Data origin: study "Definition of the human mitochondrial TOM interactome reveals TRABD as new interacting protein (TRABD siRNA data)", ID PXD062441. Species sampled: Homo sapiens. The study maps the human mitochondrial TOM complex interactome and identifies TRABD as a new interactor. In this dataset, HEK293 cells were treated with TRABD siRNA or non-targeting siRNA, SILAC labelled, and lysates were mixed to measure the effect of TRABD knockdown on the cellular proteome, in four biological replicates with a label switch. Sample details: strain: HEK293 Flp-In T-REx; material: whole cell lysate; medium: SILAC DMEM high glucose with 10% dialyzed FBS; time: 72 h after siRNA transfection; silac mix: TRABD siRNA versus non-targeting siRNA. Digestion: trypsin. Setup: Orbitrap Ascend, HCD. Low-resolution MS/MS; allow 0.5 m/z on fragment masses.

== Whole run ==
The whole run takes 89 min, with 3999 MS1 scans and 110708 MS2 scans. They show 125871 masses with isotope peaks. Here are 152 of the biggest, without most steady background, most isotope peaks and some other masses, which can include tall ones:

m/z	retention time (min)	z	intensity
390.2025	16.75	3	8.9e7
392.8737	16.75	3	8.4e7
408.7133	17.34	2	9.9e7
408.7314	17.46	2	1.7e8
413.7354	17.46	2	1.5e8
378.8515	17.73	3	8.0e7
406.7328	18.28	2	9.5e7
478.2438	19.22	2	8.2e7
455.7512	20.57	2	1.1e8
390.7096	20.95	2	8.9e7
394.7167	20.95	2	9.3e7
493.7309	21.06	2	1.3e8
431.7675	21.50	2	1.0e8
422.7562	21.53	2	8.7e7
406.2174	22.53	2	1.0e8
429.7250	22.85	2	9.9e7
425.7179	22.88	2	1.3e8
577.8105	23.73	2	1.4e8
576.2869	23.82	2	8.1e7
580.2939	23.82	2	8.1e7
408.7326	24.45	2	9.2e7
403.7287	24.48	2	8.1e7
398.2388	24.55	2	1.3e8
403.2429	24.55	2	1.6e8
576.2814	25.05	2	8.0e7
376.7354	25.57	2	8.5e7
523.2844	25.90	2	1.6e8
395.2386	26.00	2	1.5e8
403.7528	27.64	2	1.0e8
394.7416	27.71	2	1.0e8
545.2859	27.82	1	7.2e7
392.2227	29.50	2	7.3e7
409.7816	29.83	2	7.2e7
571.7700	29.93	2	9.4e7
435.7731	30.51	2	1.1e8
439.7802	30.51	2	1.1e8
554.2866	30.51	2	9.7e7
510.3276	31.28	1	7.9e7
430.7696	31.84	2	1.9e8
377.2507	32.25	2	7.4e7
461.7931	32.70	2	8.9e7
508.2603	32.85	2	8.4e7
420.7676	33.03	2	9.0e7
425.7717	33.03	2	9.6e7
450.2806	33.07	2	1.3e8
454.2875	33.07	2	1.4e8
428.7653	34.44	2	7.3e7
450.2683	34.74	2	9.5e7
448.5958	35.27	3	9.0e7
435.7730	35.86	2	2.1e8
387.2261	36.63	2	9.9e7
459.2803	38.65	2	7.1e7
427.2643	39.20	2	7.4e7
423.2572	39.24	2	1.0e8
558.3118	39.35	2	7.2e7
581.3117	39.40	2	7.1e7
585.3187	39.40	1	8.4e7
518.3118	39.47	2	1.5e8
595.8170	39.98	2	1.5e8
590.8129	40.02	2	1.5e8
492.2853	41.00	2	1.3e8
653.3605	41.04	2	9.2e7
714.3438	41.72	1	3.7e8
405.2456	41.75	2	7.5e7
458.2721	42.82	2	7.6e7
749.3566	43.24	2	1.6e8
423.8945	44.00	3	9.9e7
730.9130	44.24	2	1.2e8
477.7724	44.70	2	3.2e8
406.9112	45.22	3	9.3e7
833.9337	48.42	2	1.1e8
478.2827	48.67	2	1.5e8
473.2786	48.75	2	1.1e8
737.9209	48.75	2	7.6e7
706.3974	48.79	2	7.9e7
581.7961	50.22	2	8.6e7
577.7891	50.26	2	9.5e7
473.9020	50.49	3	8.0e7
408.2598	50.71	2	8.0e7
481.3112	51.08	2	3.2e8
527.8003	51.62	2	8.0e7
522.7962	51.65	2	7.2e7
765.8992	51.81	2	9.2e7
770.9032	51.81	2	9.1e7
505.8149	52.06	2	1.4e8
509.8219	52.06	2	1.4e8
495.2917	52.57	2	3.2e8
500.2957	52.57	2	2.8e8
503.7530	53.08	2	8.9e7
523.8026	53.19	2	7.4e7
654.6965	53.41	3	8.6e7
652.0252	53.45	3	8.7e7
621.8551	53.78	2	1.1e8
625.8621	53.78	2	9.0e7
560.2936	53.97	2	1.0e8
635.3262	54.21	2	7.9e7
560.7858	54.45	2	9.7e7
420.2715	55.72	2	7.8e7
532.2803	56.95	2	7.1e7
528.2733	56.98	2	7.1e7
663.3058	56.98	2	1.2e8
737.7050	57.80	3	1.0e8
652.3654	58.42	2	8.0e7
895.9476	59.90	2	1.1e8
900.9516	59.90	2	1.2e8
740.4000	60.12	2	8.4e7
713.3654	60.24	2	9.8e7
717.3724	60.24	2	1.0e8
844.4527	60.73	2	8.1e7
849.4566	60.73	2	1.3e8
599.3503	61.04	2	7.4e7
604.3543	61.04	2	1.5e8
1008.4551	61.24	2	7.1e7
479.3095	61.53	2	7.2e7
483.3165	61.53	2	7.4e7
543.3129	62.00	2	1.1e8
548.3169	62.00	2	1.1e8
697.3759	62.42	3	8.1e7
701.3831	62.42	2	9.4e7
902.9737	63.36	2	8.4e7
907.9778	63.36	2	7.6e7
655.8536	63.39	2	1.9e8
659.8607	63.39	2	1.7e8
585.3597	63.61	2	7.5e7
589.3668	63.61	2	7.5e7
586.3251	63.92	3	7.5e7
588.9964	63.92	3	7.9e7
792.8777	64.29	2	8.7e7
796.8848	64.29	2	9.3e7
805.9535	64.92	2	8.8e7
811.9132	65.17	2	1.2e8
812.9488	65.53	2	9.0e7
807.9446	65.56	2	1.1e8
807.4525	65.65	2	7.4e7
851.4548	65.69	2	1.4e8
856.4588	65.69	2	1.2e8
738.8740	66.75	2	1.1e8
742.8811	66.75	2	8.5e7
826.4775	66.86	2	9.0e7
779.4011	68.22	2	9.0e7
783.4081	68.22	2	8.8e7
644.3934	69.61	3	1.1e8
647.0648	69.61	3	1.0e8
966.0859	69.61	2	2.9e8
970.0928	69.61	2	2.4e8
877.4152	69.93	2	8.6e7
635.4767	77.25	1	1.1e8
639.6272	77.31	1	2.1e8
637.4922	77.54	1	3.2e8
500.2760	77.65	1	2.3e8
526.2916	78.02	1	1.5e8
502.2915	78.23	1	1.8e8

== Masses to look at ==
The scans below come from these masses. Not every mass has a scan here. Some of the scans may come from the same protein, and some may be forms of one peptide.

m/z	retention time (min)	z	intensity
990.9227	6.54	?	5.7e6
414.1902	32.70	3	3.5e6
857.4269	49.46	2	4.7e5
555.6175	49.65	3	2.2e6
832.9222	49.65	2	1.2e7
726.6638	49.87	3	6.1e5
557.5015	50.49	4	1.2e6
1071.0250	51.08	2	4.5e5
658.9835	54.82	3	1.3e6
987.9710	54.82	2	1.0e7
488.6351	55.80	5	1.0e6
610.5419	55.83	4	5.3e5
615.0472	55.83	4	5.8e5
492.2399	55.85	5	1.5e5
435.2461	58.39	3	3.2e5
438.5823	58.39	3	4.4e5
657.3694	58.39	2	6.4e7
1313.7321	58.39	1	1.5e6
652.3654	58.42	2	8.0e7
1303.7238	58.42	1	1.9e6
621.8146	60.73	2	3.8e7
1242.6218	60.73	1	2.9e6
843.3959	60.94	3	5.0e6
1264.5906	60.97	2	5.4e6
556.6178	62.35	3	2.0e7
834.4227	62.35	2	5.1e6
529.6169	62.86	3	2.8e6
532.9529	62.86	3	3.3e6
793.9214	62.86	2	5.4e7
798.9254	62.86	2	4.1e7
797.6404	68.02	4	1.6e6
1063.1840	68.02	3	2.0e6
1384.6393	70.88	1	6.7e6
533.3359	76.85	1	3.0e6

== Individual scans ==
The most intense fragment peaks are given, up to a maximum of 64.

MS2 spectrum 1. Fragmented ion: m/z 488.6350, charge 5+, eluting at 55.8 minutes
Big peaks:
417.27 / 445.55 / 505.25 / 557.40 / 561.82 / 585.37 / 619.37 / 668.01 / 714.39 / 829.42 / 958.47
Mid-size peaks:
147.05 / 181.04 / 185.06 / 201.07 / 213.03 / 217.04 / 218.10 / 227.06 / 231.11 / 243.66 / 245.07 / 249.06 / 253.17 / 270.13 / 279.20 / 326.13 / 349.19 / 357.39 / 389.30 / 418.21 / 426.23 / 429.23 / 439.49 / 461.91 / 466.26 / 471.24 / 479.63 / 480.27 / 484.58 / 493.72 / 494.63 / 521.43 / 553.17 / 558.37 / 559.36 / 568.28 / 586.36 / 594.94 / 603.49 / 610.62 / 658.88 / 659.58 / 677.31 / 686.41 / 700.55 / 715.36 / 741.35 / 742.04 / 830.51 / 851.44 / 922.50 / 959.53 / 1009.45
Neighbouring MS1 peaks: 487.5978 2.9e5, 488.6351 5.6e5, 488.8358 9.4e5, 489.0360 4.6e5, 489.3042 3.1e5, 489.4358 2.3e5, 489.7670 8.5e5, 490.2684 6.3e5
Ion assignments: [(147.05, "y1 +K"), (349.19, "y3 +MA"), (243.66, "y4++ +H"), (851.44, "y7 +HNN"), (426.23, "y7++"), (922.50, "y8 +A"), (461.91, "y8++"), (1009.45, "y9 +S"), (505.25, "y9++"), (561.82, "y10++ +L"), (619.37, "y11++ +D"), (668.01, "y12++ +P"), (445.55, "y12+++"), (270.13, "b2 +LR"), (417.27, "b3 +F"), (585.37, "b5 +PA"), (829.42, "b7 +ED"), (958.47, "b8 +E"), (253.17, "b2-NH3"), (568.28, "b5-NH3"), (389.30, "a3"), (557.40, "a5"), (686.41, "a6"), (714.39, "y6 or b6"), (741.35, "y13++ or b19+++"), (418.21, "b3 13C"), (586.36, "b5 13C"), (830.51, "b7 13C"), (959.53, "b8 13C")]
First choice: LRFPAEDEFPDLSAHNNHMAK
Probability correct: 0.99
Runners-up: nothing close
Source protein: Creatine kinase B-type (CKB, P12277)

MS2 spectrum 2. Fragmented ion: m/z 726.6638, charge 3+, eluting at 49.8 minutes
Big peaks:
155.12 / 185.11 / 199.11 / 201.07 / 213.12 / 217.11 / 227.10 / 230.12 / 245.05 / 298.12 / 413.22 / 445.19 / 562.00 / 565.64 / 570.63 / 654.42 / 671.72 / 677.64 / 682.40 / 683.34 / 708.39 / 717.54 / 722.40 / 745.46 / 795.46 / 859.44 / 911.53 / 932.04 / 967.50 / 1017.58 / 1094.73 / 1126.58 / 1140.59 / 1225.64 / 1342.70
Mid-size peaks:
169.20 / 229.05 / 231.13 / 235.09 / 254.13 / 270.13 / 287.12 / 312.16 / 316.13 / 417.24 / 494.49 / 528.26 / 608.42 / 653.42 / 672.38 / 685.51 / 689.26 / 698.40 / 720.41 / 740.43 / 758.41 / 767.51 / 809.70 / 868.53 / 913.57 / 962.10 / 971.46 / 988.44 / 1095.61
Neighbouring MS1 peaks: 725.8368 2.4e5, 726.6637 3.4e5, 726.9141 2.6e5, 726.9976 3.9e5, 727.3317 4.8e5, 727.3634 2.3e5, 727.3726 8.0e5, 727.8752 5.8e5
Ion assignments: [(155.12, "y1 +K[Label:13C(6)15N(2)]"), (494.49, "y4 +HMA"), (608.42, "y5 +N"), (722.40, "y6 +N"), (859.44, "y7 +H"), (1017.58, "y9 +SA"), (565.64, "y10++ +L"), (1342.70, "y12 +PD"), (671.72, "y12++"), (745.46, "y13++ +F"), (932.04, "y16++ +EDE"), (967.50, "y17++ +A"), (677.64, "y18+++ +P"), (245.05, "b2 +FP"), (316.13, "b3 +A"), (445.19, "b4 +E"), (689.26, "b6 +DE"), (911.53, "b16++"), (227.10, "b2-H2O"), (298.12, "b3-H2O"), (217.11, "a2"), (417.24, "a4")]
First choice: FPAEDEFPDLSAHNNHMAK[Label:13C(6)15N(2)]
Probability correct: 0.99
Runners-up: nothing close
Source protein: Creatine kinase B-type (CKB, P12277)

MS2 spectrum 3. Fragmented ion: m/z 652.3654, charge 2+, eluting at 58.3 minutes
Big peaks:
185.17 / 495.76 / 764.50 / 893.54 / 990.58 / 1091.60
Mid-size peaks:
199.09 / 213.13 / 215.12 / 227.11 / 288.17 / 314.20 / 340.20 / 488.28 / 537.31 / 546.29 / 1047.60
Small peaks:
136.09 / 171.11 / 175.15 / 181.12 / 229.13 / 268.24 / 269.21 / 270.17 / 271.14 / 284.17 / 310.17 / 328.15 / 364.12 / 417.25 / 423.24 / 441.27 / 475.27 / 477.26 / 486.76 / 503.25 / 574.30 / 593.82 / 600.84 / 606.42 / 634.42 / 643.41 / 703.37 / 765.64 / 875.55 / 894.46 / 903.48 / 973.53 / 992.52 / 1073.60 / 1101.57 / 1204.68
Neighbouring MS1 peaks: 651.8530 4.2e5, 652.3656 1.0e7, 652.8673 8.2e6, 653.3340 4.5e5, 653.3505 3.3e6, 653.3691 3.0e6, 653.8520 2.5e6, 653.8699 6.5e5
Ion assignments: [(175.15, "y1 +R"), (288.17, "y2 +L"), (417.25, "y3 +E"), (488.28, "y4 +A"), (764.50, "y6 +LY"), (893.54, "y7 +E"), (990.58, "y8 +P"), (495.76, "y8++"), (1091.60, "y9 +T"), (546.29, "y9++"), (1204.68, "y10 +L"), (213.13, "b2 +VL"), (314.20, "b3 +T"), (875.55, "y7-H2O"), (486.76, "y8-H2O++"), (537.31, "y9-H2O++"), (593.82, "y10-H2O++"), (185.17, "a2"), (643.41, "p-H2O++"), (136.09, "imm Y"), (765.64, "y6 13C"), (894.46, "y7 13C")]
First choice: VLTPELYAELR
Probability correct: 0.99
Runners-up: nothing close
Source protein: Creatine kinase B-type (CKB, P12277)

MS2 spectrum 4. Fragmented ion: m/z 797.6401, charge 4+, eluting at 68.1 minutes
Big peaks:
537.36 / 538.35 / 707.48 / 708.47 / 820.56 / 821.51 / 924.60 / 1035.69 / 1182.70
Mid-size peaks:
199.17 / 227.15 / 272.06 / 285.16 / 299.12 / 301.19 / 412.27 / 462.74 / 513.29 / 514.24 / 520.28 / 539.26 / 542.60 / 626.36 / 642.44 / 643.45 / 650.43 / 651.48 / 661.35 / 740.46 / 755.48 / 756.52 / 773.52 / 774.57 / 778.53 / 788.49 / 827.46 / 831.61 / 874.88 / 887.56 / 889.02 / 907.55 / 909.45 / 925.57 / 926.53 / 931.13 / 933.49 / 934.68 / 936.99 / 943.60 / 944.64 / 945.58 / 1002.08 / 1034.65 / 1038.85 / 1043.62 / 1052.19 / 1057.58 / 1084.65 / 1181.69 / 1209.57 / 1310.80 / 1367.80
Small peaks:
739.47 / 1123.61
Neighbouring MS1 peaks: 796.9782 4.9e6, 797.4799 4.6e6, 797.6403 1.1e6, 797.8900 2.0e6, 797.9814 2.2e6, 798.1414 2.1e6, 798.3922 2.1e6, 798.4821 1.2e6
Ion assignments: [(513.29, "y5"), (626.36, "y6 +L"), (740.46, "y7 +N"), (827.46, "y8 +S"), (924.60, "y9 +P"), (462.74, "y9++"), (1084.65, "y10 +C[Carbamidomethyl]"), (778.53, "b6"), (909.45, "b7 +M"), (1209.57, "b9 +WN"), (889.02, "b14++"), (945.58, "b15++ +I"), (907.55, "y9-NH3"), (1043.62, "b17-H2O++"), (1123.61, "b18-H2O++"), (514.24, "y5 13C"), (925.57, "y9 13C")]
First choice: SK[Label:13C(6)15N(2)]DYEFMWNPHLGYILTC[Carbamidomethyl]PSNLGTGLR[Label:13C(6)15N(4)]
Probability correct: 0.99
Runners-up: nothing close
Source protein: Creatine kinase B-type (CKB, P12277)

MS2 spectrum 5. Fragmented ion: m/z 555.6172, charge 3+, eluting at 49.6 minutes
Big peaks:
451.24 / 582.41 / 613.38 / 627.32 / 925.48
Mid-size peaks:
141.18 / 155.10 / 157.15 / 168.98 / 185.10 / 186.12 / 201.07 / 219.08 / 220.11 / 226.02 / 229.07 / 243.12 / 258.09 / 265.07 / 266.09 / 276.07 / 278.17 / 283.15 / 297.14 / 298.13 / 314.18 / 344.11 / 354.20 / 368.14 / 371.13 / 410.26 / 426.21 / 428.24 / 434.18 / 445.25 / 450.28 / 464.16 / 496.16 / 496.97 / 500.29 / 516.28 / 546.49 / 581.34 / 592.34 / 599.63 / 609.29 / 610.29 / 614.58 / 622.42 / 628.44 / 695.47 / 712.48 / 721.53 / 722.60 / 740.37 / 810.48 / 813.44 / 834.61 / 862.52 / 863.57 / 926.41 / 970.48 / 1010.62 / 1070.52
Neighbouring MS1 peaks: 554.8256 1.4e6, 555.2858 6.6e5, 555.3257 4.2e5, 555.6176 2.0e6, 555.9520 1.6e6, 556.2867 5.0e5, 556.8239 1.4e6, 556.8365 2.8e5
Ion assignments: [(155.10, "y1 +K[Label:13C(6)15N(2)]"), (283.15, "y2 +Q"), (451.24, "y4 +PA"), (582.41, "y5 +M"), (695.47, "y6 +L"), (810.48, "y7 +D"), (925.48, "y8 +D"), (243.12, "b2 +LE"), (371.13, "b3 +Q"), (428.24, "b4 +G"), (627.32, "b6 +QA"), (740.37, "b7 +I"), (970.48, "b9 +DD"), (266.09, "y2-NH3"), (434.18, "y4-NH3"), (546.49, "y10-H2O++"), (410.26, "b4-H2O"), (609.29, "b6-H2O"), (354.20, "y3 or b3-NH3"), (610.29, "b6-NH3 or y11-H2O++"), (628.44, "b6 13C"), (926.41, "y8 13C")]
First choice: LEQGQAIDDLMPAQK[Label:13C(6)15N(2)]
Probability correct: 0.99
Runners-up: nothing close
Source protein: Creatine kinase B-type (CKB, P12277)

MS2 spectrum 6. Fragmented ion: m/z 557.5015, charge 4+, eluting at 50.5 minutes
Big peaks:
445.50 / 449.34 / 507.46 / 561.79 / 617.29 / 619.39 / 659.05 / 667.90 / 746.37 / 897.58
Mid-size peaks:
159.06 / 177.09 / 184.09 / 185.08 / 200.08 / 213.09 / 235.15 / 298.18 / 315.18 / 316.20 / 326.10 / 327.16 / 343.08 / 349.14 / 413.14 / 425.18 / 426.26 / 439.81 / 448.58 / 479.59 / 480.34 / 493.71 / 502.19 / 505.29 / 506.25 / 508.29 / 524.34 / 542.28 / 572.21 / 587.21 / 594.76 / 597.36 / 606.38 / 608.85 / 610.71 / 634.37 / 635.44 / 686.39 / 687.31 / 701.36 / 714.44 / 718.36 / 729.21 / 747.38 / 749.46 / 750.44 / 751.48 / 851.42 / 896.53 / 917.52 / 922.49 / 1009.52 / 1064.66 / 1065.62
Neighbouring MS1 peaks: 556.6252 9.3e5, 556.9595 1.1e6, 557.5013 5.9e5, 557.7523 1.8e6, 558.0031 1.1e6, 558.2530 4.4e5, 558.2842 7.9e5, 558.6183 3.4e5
Relative to scan 1, the neutral mass is about 212.16 Da lighter. The peaks in common include scan 1's y7, y8, y9, y9++, y10++, y11++, y12++ and y12+++. Shifted by that mass: that scan's b7 to 617.29 (b5 here), b8 to 746.37 (b6 here).
Ion assignments: [(349.14, "y3 +MAK"), (714.44, "y6 +NNH"), (851.42, "y7 +H"), (922.49, "y8 +A"), (1009.52, "y9 +S"), (505.29, "y9++"), (561.79, "y10++ +L"), (619.39, "y11++ +D"), (667.90, "y12++ +P"), (445.50, "y12+++"), (502.19, "b4"), (617.29, "b5 +D"), (746.37, "b6 +E"), (177.09, "a1"), (747.38, "b6 13C")]
First choice: [Carbamidomethyl]-FPAEDEFPDLSAHNNHMAK
Probability correct: 0.75
Runners-up: nothing close
Source protein: Creatine kinase B-type (CKB, P12277), if the peptide is right

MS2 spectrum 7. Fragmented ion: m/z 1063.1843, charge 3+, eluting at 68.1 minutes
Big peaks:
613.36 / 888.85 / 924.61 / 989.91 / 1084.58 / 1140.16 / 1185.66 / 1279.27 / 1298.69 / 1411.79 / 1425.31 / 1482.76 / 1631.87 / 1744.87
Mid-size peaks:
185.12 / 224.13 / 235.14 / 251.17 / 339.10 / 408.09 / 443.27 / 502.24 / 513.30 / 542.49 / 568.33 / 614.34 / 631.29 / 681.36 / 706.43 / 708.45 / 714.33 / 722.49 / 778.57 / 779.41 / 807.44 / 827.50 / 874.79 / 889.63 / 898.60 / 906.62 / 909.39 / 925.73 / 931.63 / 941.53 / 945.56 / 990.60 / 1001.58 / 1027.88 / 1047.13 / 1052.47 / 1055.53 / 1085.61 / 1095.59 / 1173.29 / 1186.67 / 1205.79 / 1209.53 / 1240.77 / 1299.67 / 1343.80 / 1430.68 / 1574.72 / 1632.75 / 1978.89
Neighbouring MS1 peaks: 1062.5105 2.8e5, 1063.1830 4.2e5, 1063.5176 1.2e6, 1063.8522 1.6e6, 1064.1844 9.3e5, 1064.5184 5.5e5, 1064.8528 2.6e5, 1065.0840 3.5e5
The same neutral mass as scan 4, at another charge and at about the same time. Shared peaks include that scan's b7, b9, b14++, b15++, y5, y8, y9 and y10.
Ion assignments: [(185.12, "y1 +R[Label:13C(6)15N(4)]"), (513.30, "y5"), (827.50, "y8 +SNL"), (924.61, "y9 +P"), (1084.58, "y10 +C[Carbamidomethyl]"), (1185.66, "y11 +T"), (1298.69, "y12 +L"), (1411.79, "y13 +I"), (706.43, "y13++"), (1574.72, "y14 +Y"), (1631.87, "y15 +G"), (1744.87, "y16 +L"), (941.53, "y17++ +H"), (989.91, "y18++ +P"), (1047.13, "y19++ +N"), (1140.16, "y20++ +W"), (1205.79, "y21++ +M"), (1279.27, "y22++ +F"), (1343.80, "y23++ +E"), (1425.31, "y24++ +Y"), (1482.76, "y25++ +D"), (224.13, "b2 +SK[Label:13C(6)15N(2)]"), (339.10, "b3 +D"), (502.24, "b4 +Y"), (631.29, "b5 +E"), (909.39, "b7 +FM"), (1095.59, "b8 +W"), (1209.53, "b9 +N"), (888.85, "b14++"), (945.56, "b15++ +I"), (1052.47, "b17++ +LT"), (906.62, "y9-H2O"), (613.36, "b5-H2O"), (722.49, "y7-H2O or b11++"), (807.44, "b13++ or y15-H2O++"), (614.34, "b5-H2O 13C"), (925.73, "y9 13C"), (1085.61, "y10 13C"), (1186.67, "y11 13C"), (1299.67, "y12 13C"), (1632.75, "y15 13C")]
First choice: SK[Label:13C(6)15N(2)]DYEFMWNPHLGYILTC[Carbamidomethyl]PSNLGTGLR[Label:13C(6)15N(4)]
Probability correct: 0.99
Runners-up: nothing close
Source protein: Creatine kinase B-type (CKB, P12277)

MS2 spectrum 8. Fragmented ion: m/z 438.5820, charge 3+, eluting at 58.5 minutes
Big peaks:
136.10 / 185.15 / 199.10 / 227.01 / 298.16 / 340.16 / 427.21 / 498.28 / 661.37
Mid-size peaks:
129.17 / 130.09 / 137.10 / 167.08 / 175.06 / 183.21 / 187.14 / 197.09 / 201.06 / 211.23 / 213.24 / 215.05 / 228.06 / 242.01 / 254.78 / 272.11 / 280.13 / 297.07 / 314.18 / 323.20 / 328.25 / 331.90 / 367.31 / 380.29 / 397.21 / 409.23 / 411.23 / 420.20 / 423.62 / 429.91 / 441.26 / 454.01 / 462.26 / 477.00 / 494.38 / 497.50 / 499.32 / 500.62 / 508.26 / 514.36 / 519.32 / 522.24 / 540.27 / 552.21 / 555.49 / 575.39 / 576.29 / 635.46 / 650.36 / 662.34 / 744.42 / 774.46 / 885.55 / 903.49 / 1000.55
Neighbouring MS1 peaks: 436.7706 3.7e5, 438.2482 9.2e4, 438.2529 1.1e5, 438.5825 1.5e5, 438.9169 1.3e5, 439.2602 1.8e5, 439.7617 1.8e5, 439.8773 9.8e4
Relative to scan 3, this peptide measures about 10.01 Da heavier. Shared peaks include that scan's b2 and b3. Shifted by that mass: that scan's y1 to 185.15, y2 to 298.16, y3 to 427.21, y4 to 498.28, y6 to 774.46.
Ion assignments: [(185.15, "y1 +R[Label:13C(6)15N(4)]"), (298.16, "y2 +L"), (427.21, "y3 +E"), (498.28, "y4 +A"), (661.37, "y5 +Y"), (774.46, "y6 +L"), (903.49, "y7 +E"), (1000.55, "y8 +P"), (213.24, "b2 +VL"), (314.18, "b3 +T"), (411.23, "b4 +P"), (540.27, "b5 +E"), (167.08, "y1-H2O"), (885.55, "y7-H2O"), (522.24, "b5-H2O"), (409.23, "y3-H2O or b7++"), (136.10, "imm Y"), (499.32, "y4 13C"), (662.34, "y5 13C")]
First choice: VLTPELYAELR[Label:13C(6)15N(4)]
Probability correct: 0.99
Runners-up: nothing close
Source protein: Creatine kinase B-type (CKB, P12277)

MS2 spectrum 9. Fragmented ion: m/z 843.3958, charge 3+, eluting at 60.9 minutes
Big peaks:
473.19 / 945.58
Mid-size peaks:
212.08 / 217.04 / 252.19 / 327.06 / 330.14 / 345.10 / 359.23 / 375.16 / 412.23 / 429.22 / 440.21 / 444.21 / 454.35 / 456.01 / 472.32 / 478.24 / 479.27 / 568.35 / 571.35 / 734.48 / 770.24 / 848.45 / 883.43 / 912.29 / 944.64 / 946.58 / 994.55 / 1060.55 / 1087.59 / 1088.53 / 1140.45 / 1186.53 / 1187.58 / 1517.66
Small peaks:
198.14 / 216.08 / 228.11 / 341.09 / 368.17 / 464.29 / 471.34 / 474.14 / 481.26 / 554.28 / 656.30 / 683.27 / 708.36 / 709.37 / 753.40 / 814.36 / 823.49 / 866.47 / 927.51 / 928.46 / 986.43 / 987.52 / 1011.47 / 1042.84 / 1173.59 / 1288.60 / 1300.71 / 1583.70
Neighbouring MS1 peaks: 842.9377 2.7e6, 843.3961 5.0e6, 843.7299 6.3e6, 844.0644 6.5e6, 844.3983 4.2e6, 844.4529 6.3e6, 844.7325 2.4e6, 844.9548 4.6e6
Ion assignments: [(359.23, "y3 +SSR[Label:13C(6)15N(4)]"), (472.32, "y4 +L"), (571.35, "y5 +V"), (734.48, "y6 +Y"), (848.45, "y7 +N"), (945.58, "y8 +P"), (473.19, "y8++"), (1060.55, "y9 +D"), (1173.59, "y10 +L"), (1288.60, "y11 +D"), (1517.66, "y14 +GGD"), (823.49, "y15++ +Q"), (217.04, "b2 +TD"), (330.14, "b3 +L"), (444.21, "b4 +N"), (656.30, "b6 +PD"), (770.24, "b7 +N"), (883.43, "b8 +L"), (1011.47, "b9 +Q"), (1583.70, "b15"), (341.09, "y3-H2O"), (454.35, "y4-H2O"), (927.51, "y8-H2O"), (814.36, "y15-H2O++"), (753.40, "b7-NH3"), (866.47, "b8-NH3"), (946.58, "y8 13C")]
First choice: TDLNPDNLQGGDDLDPNYVLSSR[Label:13C(6)15N(4)]
Probability correct: 0.99
Runners-up: nothing close
Source protein: Creatine kinase B-type (CKB, P12277)

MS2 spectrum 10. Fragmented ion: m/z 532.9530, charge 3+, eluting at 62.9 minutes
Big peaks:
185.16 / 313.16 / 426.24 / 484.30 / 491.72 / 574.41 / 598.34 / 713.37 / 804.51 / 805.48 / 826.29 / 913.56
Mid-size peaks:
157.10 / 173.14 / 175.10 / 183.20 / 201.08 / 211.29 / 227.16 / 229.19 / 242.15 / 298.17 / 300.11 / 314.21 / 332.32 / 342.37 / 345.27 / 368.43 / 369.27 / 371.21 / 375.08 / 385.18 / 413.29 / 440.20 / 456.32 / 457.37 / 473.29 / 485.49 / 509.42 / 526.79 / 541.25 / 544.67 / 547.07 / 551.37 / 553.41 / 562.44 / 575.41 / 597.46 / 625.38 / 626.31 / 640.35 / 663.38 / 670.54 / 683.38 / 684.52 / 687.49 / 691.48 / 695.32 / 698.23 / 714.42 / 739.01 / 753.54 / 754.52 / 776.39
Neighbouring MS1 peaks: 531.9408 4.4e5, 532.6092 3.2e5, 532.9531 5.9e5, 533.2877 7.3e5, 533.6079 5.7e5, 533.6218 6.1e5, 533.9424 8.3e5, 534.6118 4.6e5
Ion assignments: [(242.15, "y2 +GR[Label:13C(6)15N(4)]"), (313.16, "y3 +A"), (426.24, "y4 +L"), (541.25, "y5 +D"), (598.34, "y6 +G"), (713.37, "y7 +D"), (913.56, "y9 +SL"), (413.29, "b4"), (484.30, "b5 +A"), (597.46, "b6 +L"), (695.32, "y7-H2O"), (456.32, "a5"), (157.10, "y3++ or a2"), (185.16, "y1 or b2"), (485.49, "b5 13C"), (714.42, "y7 13C")]
First choice: LAVEALSSLDGDLAGR[Label:13C(6)15N(4)]
Probability correct: 0.99
Runners-up: nothing close
Source protein: Creatine kinase B-type (CKB, P12277)

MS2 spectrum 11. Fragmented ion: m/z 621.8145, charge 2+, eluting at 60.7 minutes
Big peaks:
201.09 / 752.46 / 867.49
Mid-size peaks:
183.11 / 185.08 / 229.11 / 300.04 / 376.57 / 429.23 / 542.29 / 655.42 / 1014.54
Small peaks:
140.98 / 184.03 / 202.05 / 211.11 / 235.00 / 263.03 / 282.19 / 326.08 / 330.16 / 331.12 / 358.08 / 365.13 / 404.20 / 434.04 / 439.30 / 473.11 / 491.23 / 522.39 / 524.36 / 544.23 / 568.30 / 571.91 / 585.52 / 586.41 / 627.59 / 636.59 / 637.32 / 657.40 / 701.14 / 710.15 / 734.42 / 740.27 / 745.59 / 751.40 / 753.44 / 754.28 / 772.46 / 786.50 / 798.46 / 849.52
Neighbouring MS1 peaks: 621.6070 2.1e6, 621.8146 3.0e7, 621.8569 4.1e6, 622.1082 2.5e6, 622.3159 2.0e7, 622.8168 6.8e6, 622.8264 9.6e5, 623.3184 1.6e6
Ion assignments: [(185.08, "y1 +R[Label:13C(6)15N(4)]"), (300.04, "y2 +D"), (429.23, "y3 +E"), (542.29, "y4 +I"), (655.42, "y5 +I"), (752.46, "y6 +P"), (376.57, "y6++"), (867.49, "y7 +D"), (1014.54, "y8 +F"), (229.11, "b2 +DL"), (734.42, "y6-H2O"), (849.52, "y7-H2O"), (211.11, "b2-H2O"), (473.11, "b4-H2O"), (201.09, "a2"), (753.44, "y6 13C")]
First choice: DLFDPIIEDR[Label:13C(6)15N(4)]
Probability correct: 0.99
Runners-up: nothing close
Source protein: Creatine kinase B-type (CKB, P12277)

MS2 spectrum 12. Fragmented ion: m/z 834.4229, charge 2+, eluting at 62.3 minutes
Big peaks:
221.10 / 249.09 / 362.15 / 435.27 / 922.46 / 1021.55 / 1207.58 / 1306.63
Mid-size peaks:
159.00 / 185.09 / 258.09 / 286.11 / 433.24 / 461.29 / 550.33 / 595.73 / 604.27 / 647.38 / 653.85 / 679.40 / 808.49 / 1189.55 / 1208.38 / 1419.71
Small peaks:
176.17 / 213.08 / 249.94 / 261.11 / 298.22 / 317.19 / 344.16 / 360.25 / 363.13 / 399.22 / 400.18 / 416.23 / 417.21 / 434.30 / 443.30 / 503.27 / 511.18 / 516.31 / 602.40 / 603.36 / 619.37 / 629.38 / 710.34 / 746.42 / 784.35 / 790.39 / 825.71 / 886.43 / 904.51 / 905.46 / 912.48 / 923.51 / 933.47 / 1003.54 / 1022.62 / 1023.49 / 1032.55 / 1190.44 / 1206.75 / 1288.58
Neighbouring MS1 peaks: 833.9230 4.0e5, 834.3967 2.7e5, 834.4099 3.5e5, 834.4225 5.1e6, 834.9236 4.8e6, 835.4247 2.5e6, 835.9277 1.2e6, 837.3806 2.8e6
Ion assignments: [(185.09, "y1 +R[Label:13C(6)15N(4)]"), (298.22, "y2 +L"), (435.27, "y3 +H"), (550.33, "y4 +D"), (679.40, "y5 +E"), (808.49, "y6 +E"), (922.46, "y7 +N"), (1021.55, "y8 +V"), (511.18, "y8++"), (1207.58, "y9 +W"), (604.27, "y9++"), (1306.63, "y10 +V"), (653.85, "y10++"), (1419.71, "y11 +L"), (710.34, "y11++"), (249.09, "b2 +TF"), (362.15, "b3 +L"), (461.29, "b4 +V"), (647.38, "b5 +W"), (746.42, "b6 +V"), (417.21, "y3-H2O"), (790.39, "y6-H2O"), (904.51, "y7-H2O"), (905.46, "y7-NH3"), (1003.54, "y8-H2O"), (1189.55, "y9-H2O"), (1288.58, "y10-H2O"), (344.16, "b3-H2O"), (443.30, "b4-H2O"), (629.38, "b5-H2O"), (221.10, "a2"), (433.24, "a4"), (619.37, "a5"), (159.00, "imm W"), (363.13, "b3 13C"), (923.51, "y7 13C"), (1022.62, "y8 13C"), (1190.44, "y9-H2O 13C")]
First choice: TFLVWVNEEDHLR[Label:13C(6)15N(4)]
Probability correct: 0.99
Runners-up: nothing close
Source protein: Creatine kinase B-type (CKB, P12277)

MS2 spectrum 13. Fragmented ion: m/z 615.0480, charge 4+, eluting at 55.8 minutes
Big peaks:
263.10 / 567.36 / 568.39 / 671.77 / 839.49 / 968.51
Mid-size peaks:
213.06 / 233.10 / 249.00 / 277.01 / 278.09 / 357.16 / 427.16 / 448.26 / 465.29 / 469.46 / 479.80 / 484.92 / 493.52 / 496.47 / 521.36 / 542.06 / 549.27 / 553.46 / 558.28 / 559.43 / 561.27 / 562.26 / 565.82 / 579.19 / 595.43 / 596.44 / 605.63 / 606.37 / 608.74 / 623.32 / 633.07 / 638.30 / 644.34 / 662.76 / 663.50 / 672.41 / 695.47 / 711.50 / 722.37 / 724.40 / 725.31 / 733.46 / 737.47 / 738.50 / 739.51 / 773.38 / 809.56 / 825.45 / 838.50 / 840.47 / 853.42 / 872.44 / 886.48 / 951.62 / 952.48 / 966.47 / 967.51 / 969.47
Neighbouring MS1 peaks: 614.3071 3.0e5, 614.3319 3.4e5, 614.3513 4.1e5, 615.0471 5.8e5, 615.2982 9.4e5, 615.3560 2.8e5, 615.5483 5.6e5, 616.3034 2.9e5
Relative to scan 2, the neutral mass is about 279.19 Da heavier. Shared peaks include that scan's y6, y10++ and y12++. Shifted by that mass: that scan's b3 to 595.43 (b5 here), b4 to 724.40 (b6 here), b6 to 968.51 (b8 here).
Ion assignments: [(357.16, "y3 +MAK[Label:13C(6)15N(2)]"), (722.37, "y6 +NNH"), (565.82, "y10++"), (623.32, "y11++ +D"), (671.77, "y12++ +P"), (427.16, "b3 +LR[Label:13C(6)15N(4)]F"), (595.43, "b5 +PA"), (724.40, "b6 +E"), (839.49, "b7 +D"), (968.51, "b8 +E"), (484.92, "b8++"), (558.28, "b9++ +F"), (567.36, "a5"), (263.10, "b4++ or b2-NH3"), (840.47, "b7 13C"), (969.47, "b8 13C")]
First choice: LR[Label:13C(6)15N(4)]FPAEDEFPDLSAHNNHMAK[Label:13C(6)15N(2)]
Probability correct: 0.99
Runners-up: nothing close
Source protein: Creatine kinase B-type (CKB, P12277)

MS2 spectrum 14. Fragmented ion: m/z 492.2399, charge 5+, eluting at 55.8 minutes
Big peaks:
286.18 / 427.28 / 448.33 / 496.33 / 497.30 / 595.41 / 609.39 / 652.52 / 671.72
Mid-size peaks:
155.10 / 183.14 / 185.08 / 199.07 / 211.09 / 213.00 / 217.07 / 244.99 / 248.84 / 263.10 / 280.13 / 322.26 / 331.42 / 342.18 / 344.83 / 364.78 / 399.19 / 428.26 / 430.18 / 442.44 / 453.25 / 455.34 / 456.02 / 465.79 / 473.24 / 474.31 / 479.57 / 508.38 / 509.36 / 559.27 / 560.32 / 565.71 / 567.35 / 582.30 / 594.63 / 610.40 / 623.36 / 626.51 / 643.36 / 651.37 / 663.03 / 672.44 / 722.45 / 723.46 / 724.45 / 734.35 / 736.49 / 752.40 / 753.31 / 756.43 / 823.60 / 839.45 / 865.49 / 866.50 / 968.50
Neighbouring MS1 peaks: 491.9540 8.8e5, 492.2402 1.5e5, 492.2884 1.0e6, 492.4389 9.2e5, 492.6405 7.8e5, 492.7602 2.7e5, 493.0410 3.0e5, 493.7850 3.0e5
Same neutral mass as scan 13, at another charge and at about the same time. The peaks in common include scan 13's b3, b5, b7, b8, y6, y10++, y11++ and y12++.
Ion assignments: [(155.10, "y1 +K[Label:13C(6)15N(2)]"), (722.45, "y6"), (465.79, "y8++ +AH"), (509.36, "y9++ +S"), (565.71, "y10++ +L"), (623.36, "y11++ +D"), (671.72, "y12++ +P"), (448.33, "y12+++"), (280.13, "b2 +LR[Label:13C(6)15N(4)]"), (427.28, "b3 +F"), (595.41, "b5 +PA"), (839.45, "b7 +ED"), (968.50, "b8 +E"), (496.33, "a4"), (428.26, "b3 13C"), (723.46, "y6 13C")]
First choice: LR[Label:13C(6)15N(4)]FPAEDEFPDLSAHNNHMAK[Label:13C(6)15N(2)]
Probability correct: 0.99
Runners-up: nothing close
Source protein: Creatine kinase B-type (CKB, P12277)

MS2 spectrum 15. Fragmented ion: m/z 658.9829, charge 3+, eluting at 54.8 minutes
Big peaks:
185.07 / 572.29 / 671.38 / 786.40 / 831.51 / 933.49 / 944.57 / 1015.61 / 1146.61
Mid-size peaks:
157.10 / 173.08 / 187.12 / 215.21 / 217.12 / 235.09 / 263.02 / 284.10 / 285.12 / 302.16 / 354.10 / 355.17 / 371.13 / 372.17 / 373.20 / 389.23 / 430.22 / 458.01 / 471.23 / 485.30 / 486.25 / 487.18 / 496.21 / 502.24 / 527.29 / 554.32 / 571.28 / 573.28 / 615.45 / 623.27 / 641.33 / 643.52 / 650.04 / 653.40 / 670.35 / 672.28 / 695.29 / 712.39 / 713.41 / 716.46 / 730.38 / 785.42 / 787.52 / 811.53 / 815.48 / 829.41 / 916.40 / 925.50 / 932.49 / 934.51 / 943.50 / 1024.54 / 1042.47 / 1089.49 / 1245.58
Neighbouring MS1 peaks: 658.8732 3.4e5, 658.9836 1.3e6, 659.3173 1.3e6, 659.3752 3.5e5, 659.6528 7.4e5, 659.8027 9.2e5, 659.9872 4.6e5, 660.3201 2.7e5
Ion assignments: [(185.07, "y1 +R[Label:13C(6)15N(4)]"), (371.13, "y3 +AD"), (485.30, "y4 +N"), (572.29, "y5 +S"), (671.38, "y6 +V"), (786.40, "y7 +D"), (933.49, "y8 +F"), (1089.49, "y10 +GV"), (1146.61, "y11 +G"), (1245.58, "y12 +V"), (623.27, "y12++"), (487.18, "b6"), (730.38, "b9 +TAA"), (829.41, "b10 +V"), (943.50, "b12 +GG"), (1042.47, "b13 +V"), (554.32, "y5-H2O"), (916.40, "y8-NH3"), (650.04, "y13-H2O++"), (641.33, "b8-H2O"), (712.39, "b9-H2O"), (925.50, "b12-H2O"), (1024.54, "b13-H2O"), (486.25, "y4 13C"), (573.28, "y5 13C"), (672.28, "y6 13C"), (713.41, "b9-H2O 13C"), (787.52, "y7 13C"), (934.51, "y8 13C")]
First choice: GTGGVDTAAVGGVFDVSNADR[Label:13C(6)15N(4)]
Probability correct: 0.99
Runners-up: nothing close
Source protein: Creatine kinase B-type (CKB, P12277)

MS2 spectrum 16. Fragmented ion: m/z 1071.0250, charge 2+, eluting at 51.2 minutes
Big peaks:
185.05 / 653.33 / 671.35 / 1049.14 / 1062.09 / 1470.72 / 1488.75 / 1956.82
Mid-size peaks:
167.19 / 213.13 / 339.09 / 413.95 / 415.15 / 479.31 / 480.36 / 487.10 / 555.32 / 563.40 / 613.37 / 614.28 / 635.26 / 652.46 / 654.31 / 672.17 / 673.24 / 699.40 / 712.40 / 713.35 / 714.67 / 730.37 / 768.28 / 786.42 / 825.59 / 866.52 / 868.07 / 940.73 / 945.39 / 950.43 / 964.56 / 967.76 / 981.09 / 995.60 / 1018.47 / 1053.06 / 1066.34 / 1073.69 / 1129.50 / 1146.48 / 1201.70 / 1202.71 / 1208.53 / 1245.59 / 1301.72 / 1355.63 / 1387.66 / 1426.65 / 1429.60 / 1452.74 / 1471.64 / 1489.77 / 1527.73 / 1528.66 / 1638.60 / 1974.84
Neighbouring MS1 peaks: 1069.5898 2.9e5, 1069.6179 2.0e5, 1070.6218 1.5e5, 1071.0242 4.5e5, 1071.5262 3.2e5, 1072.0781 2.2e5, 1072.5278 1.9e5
Relative to scan 15, this peptide measures about 166.11 Da heavier. The peaks in common include that scan's y1, y6, y7, y11 and y12. Moved by the same mass: scan 15's b6 to 653.33 (b7 here), b10 to 995.60 (b11 here), b13 to 1208.53 (b14 here).
Ion assignments: [(185.05, "y1 +R[Label:13C(6)15N(4)]"), (671.35, "y6"), (786.42, "y7 +D"), (1146.48, "y11"), (1245.59, "y12 +V"), (1387.66, "y14 +AA"), (1488.75, "y15 +T"), (1974.84, "y21"), (653.33, "b7"), (825.59, "b9 +TA"), (995.60, "b11 +AV"), (1208.53, "b14 +GGV"), (1355.63, "b15 +F"), (1470.72, "b16 +D"), (1956.82, "b21"), (167.19, "y1-H2O"), (768.28, "y7-H2O"), (1129.50, "y11-NH3"), (635.26, "b7-H2O"), (1452.74, "b16-H2O"), (1062.09, "p-H2O++"), (672.17, "y6 13C"), (1489.77, "y15 13C")]
First choice: R[Label:13C(6)15N(4)]GTGGVDTAAVGGVFDVSNADR[Label:13C(6)15N(4)]
Probability correct: 0.99
Runners-up: nothing close
Source protein: Creatine kinase B-type (CKB, P12277)

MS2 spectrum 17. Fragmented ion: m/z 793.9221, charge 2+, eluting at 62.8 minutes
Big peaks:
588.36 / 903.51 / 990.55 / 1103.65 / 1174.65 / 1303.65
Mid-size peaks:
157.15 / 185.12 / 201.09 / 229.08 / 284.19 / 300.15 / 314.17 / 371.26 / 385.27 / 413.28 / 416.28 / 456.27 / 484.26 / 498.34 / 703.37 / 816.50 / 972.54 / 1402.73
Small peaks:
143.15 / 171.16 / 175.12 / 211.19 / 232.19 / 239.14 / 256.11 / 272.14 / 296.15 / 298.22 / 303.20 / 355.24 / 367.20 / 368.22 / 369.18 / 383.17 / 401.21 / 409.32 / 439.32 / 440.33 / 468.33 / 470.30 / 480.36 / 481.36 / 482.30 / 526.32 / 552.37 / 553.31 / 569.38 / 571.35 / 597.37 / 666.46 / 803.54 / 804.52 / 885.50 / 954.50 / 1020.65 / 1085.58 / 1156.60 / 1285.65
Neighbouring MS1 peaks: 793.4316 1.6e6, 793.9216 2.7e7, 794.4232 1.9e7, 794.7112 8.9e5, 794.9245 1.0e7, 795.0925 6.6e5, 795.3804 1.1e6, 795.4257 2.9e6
Compared with scan 10, the neutral mass is about 10.01 Da lighter. Recurring here: scan 10's b4, b5 and b6. Shifted by that mass: that scan's y2 to 232.19, y3 to 303.20, y4 to 416.28, y6 to 588.36, y7 to 703.37.
Ion assignments: [(175.12, "y1 +R"), (232.19, "y2 +G"), (303.20, "y3 +A"), (416.28, "y4 +L"), (588.36, "y6 +GD"), (703.37, "y7 +D"), (816.50, "y8 +L"), (903.51, "y9 +S"), (990.55, "y10 +S"), (1103.65, "y11 +L"), (552.37, "y11++"), (1174.65, "y12 +A"), (1303.65, "y13 +E"), (1402.73, "y14 +V"), (185.12, "b2 +LA"), (284.19, "b3 +V"), (413.28, "b4 +E"), (484.26, "b5 +A"), (597.37, "b6 +L"), (571.35, "y6-NH3"), (885.50, "y9-H2O"), (972.54, "y10-H2O"), (1085.58, "y11-H2O"), (1156.60, "y12-H2O"), (1285.65, "y13-H2O"), (666.46, "b7-H2O"), (385.27, "a4"), (456.27, "a5"), (569.38, "a6"), (157.15, "a2 or y1-H2O")]
First choice: LAVEALSSLDGDLAGR
Probability correct: 0.99
Runners-up: nothing close
Source protein: Creatine kinase B-type (CKB, P12277)

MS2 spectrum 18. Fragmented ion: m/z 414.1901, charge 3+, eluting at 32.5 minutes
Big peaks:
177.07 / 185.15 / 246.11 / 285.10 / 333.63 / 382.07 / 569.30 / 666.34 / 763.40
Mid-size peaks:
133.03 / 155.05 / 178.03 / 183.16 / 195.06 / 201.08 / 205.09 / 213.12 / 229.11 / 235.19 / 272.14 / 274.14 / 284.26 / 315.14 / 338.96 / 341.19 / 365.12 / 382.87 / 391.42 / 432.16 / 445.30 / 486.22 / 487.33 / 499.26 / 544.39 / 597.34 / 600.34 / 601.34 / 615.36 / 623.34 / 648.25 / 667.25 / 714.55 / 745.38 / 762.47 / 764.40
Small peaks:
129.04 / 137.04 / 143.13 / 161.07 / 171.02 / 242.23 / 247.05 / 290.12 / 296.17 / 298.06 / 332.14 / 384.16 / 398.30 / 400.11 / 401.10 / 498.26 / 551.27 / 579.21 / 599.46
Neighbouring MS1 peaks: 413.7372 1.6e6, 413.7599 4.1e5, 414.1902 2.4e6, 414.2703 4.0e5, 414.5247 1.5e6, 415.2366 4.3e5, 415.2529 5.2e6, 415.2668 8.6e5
Ion assignments: [(185.15, "y1 +R[Label:13C(6)15N(4)]"), (272.14, "y2 +S"), (432.16, "y3 +C[Carbamidomethyl]"), (569.30, "y4 +H"), (285.10, "y4++"), (666.34, "y5 +P"), (333.63, "y5++"), (763.40, "y6 +P"), (382.07, "y6++"), (205.09, "b2 +GF"), (365.12, "b3 +C[Carbamidomethyl]"), (183.16, "b3++"), (551.27, "y4-H2O"), (745.38, "y6-H2O"), (177.07, "a2"), (667.25, "y5 13C"), (764.40, "y6 13C")]
First choice: GFC[Carbamidomethyl]LPPHC[Carbamidomethyl]SR[Label:13C(6)15N(4)]
Probability correct: 0.99
Runners-up: nothing close
Source protein: Creatine kinase B-type (CKB, P12277)

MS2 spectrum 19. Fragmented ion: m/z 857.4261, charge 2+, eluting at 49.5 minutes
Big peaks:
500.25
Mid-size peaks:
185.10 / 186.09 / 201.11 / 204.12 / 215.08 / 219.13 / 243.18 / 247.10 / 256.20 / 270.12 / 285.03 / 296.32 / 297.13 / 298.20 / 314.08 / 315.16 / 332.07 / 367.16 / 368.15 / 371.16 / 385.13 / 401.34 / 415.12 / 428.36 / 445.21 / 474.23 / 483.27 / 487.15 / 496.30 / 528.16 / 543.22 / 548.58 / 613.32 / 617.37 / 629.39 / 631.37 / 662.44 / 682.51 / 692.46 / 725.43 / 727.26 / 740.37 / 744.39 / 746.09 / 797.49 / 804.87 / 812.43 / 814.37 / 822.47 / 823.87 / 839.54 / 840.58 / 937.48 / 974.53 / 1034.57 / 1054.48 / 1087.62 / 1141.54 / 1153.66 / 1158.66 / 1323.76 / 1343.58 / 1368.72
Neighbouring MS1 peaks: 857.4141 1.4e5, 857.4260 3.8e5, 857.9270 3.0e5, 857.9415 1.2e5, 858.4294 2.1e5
Ion assignments: -
First choice: unknown

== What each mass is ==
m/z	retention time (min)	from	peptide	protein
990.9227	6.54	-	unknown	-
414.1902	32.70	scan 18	GFC[Carbamidomethyl]LPPHC[Carbamidomethyl]SR[Label:13C(6)15N(4)]	CKB
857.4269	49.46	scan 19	unknown	-
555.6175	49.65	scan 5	LEQGQAIDDLMPAQK[Label:13C(6)15N(2)]	CKB
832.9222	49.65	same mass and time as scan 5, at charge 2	LEQGQAIDDLMPAQK[Label:13C(6)15N(2)]	CKB
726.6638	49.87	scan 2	FPAEDEFPDLSAHNNHMAK[Label:13C(6)15N(2)]	CKB
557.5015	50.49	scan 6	[Carbamidomethyl]-FPAEDEFPDLSAHNNHMAK (uncertain)	CKB, if the peptide is right
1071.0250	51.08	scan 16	R[Label:13C(6)15N(4)]GTGGVDTAAVGGVFDVSNADR[Label:13C(6)15N(4)]	CKB
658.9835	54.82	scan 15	GTGGVDTAAVGGVFDVSNADR[Label:13C(6)15N(4)]	CKB
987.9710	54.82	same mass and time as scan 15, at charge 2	GTGGVDTAAVGGVFDVSNADR[Label:13C(6)15N(4)]	CKB
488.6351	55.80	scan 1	LRFPAEDEFPDLSAHNNHMAK	CKB
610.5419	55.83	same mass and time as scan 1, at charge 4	LRFPAEDEFPDLSAHNNHMAK	CKB
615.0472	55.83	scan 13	LR[Label:13C(6)15N(4)]FPAEDEFPDLSAHNNHMAK[Label:13C(6)15N(2)]	CKB
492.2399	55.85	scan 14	LR[Label:13C(6)15N(4)]FPAEDEFPDLSAHNNHMAK[Label:13C(6)15N(2)]	CKB
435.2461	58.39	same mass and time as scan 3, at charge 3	VLTPELYAELR	CKB
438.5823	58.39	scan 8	VLTPELYAELR[Label:13C(6)15N(4)]	CKB
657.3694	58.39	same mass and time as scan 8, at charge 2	VLTPELYAELR[Label:13C(6)15N(4)]	CKB
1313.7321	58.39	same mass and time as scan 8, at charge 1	VLTPELYAELR[Label:13C(6)15N(4)]	CKB
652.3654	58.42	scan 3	VLTPELYAELR	CKB
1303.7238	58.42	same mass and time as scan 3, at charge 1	VLTPELYAELR	CKB
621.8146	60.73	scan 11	DLFDPIIEDR[Label:13C(6)15N(4)]	CKB
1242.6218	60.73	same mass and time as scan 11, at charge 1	DLFDPIIEDR[Label:13C(6)15N(4)]	CKB
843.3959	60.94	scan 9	TDLNPDNLQGGDDLDPNYVLSSR[Label:13C(6)15N(4)]	CKB
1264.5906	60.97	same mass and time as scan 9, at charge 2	TDLNPDNLQGGDDLDPNYVLSSR[Label:13C(6)15N(4)]	CKB
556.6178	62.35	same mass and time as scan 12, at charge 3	TFLVWVNEEDHLR[Label:13C(6)15N(4)]	CKB
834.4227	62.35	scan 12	TFLVWVNEEDHLR[Label:13C(6)15N(4)]	CKB
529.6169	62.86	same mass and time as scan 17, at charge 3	LAVEALSSLDGDLAGR	CKB
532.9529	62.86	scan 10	LAVEALSSLDGDLAGR[Label:13C(6)15N(4)]	CKB
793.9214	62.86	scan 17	LAVEALSSLDGDLAGR	CKB
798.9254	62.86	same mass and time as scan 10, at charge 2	LAVEALSSLDGDLAGR[Label:13C(6)15N(4)]	CKB
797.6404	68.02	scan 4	SK[Label:13C(6)15N(2)]DYEFMWNPHLGYILTC[Carbamidomethyl]PSNLGTGLR[Label:13C(6)15N(4)]	CKB
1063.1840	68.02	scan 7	SK[Label:13C(6)15N(2)]DYEFMWNPHLGYILTC[Carbamidomethyl]PSNLGTGLR[Label:13C(6)15N(4)]	CKB
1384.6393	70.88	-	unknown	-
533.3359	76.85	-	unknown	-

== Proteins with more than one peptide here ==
- Scans 1, 2, 3, 4, 5, 7, 8, 9, 10, 11, 12, 13, 14, 15, 16, 17 and 18: 12 peptides of Creatine kinase B-type (CKB, P12277). These scans cover residues 12-43, 87-96, 108-130, 139-148, 157-172, 224-236, 266-292, 320-341 and 367-381 of its 381 residues. Scan 6 may belong here too.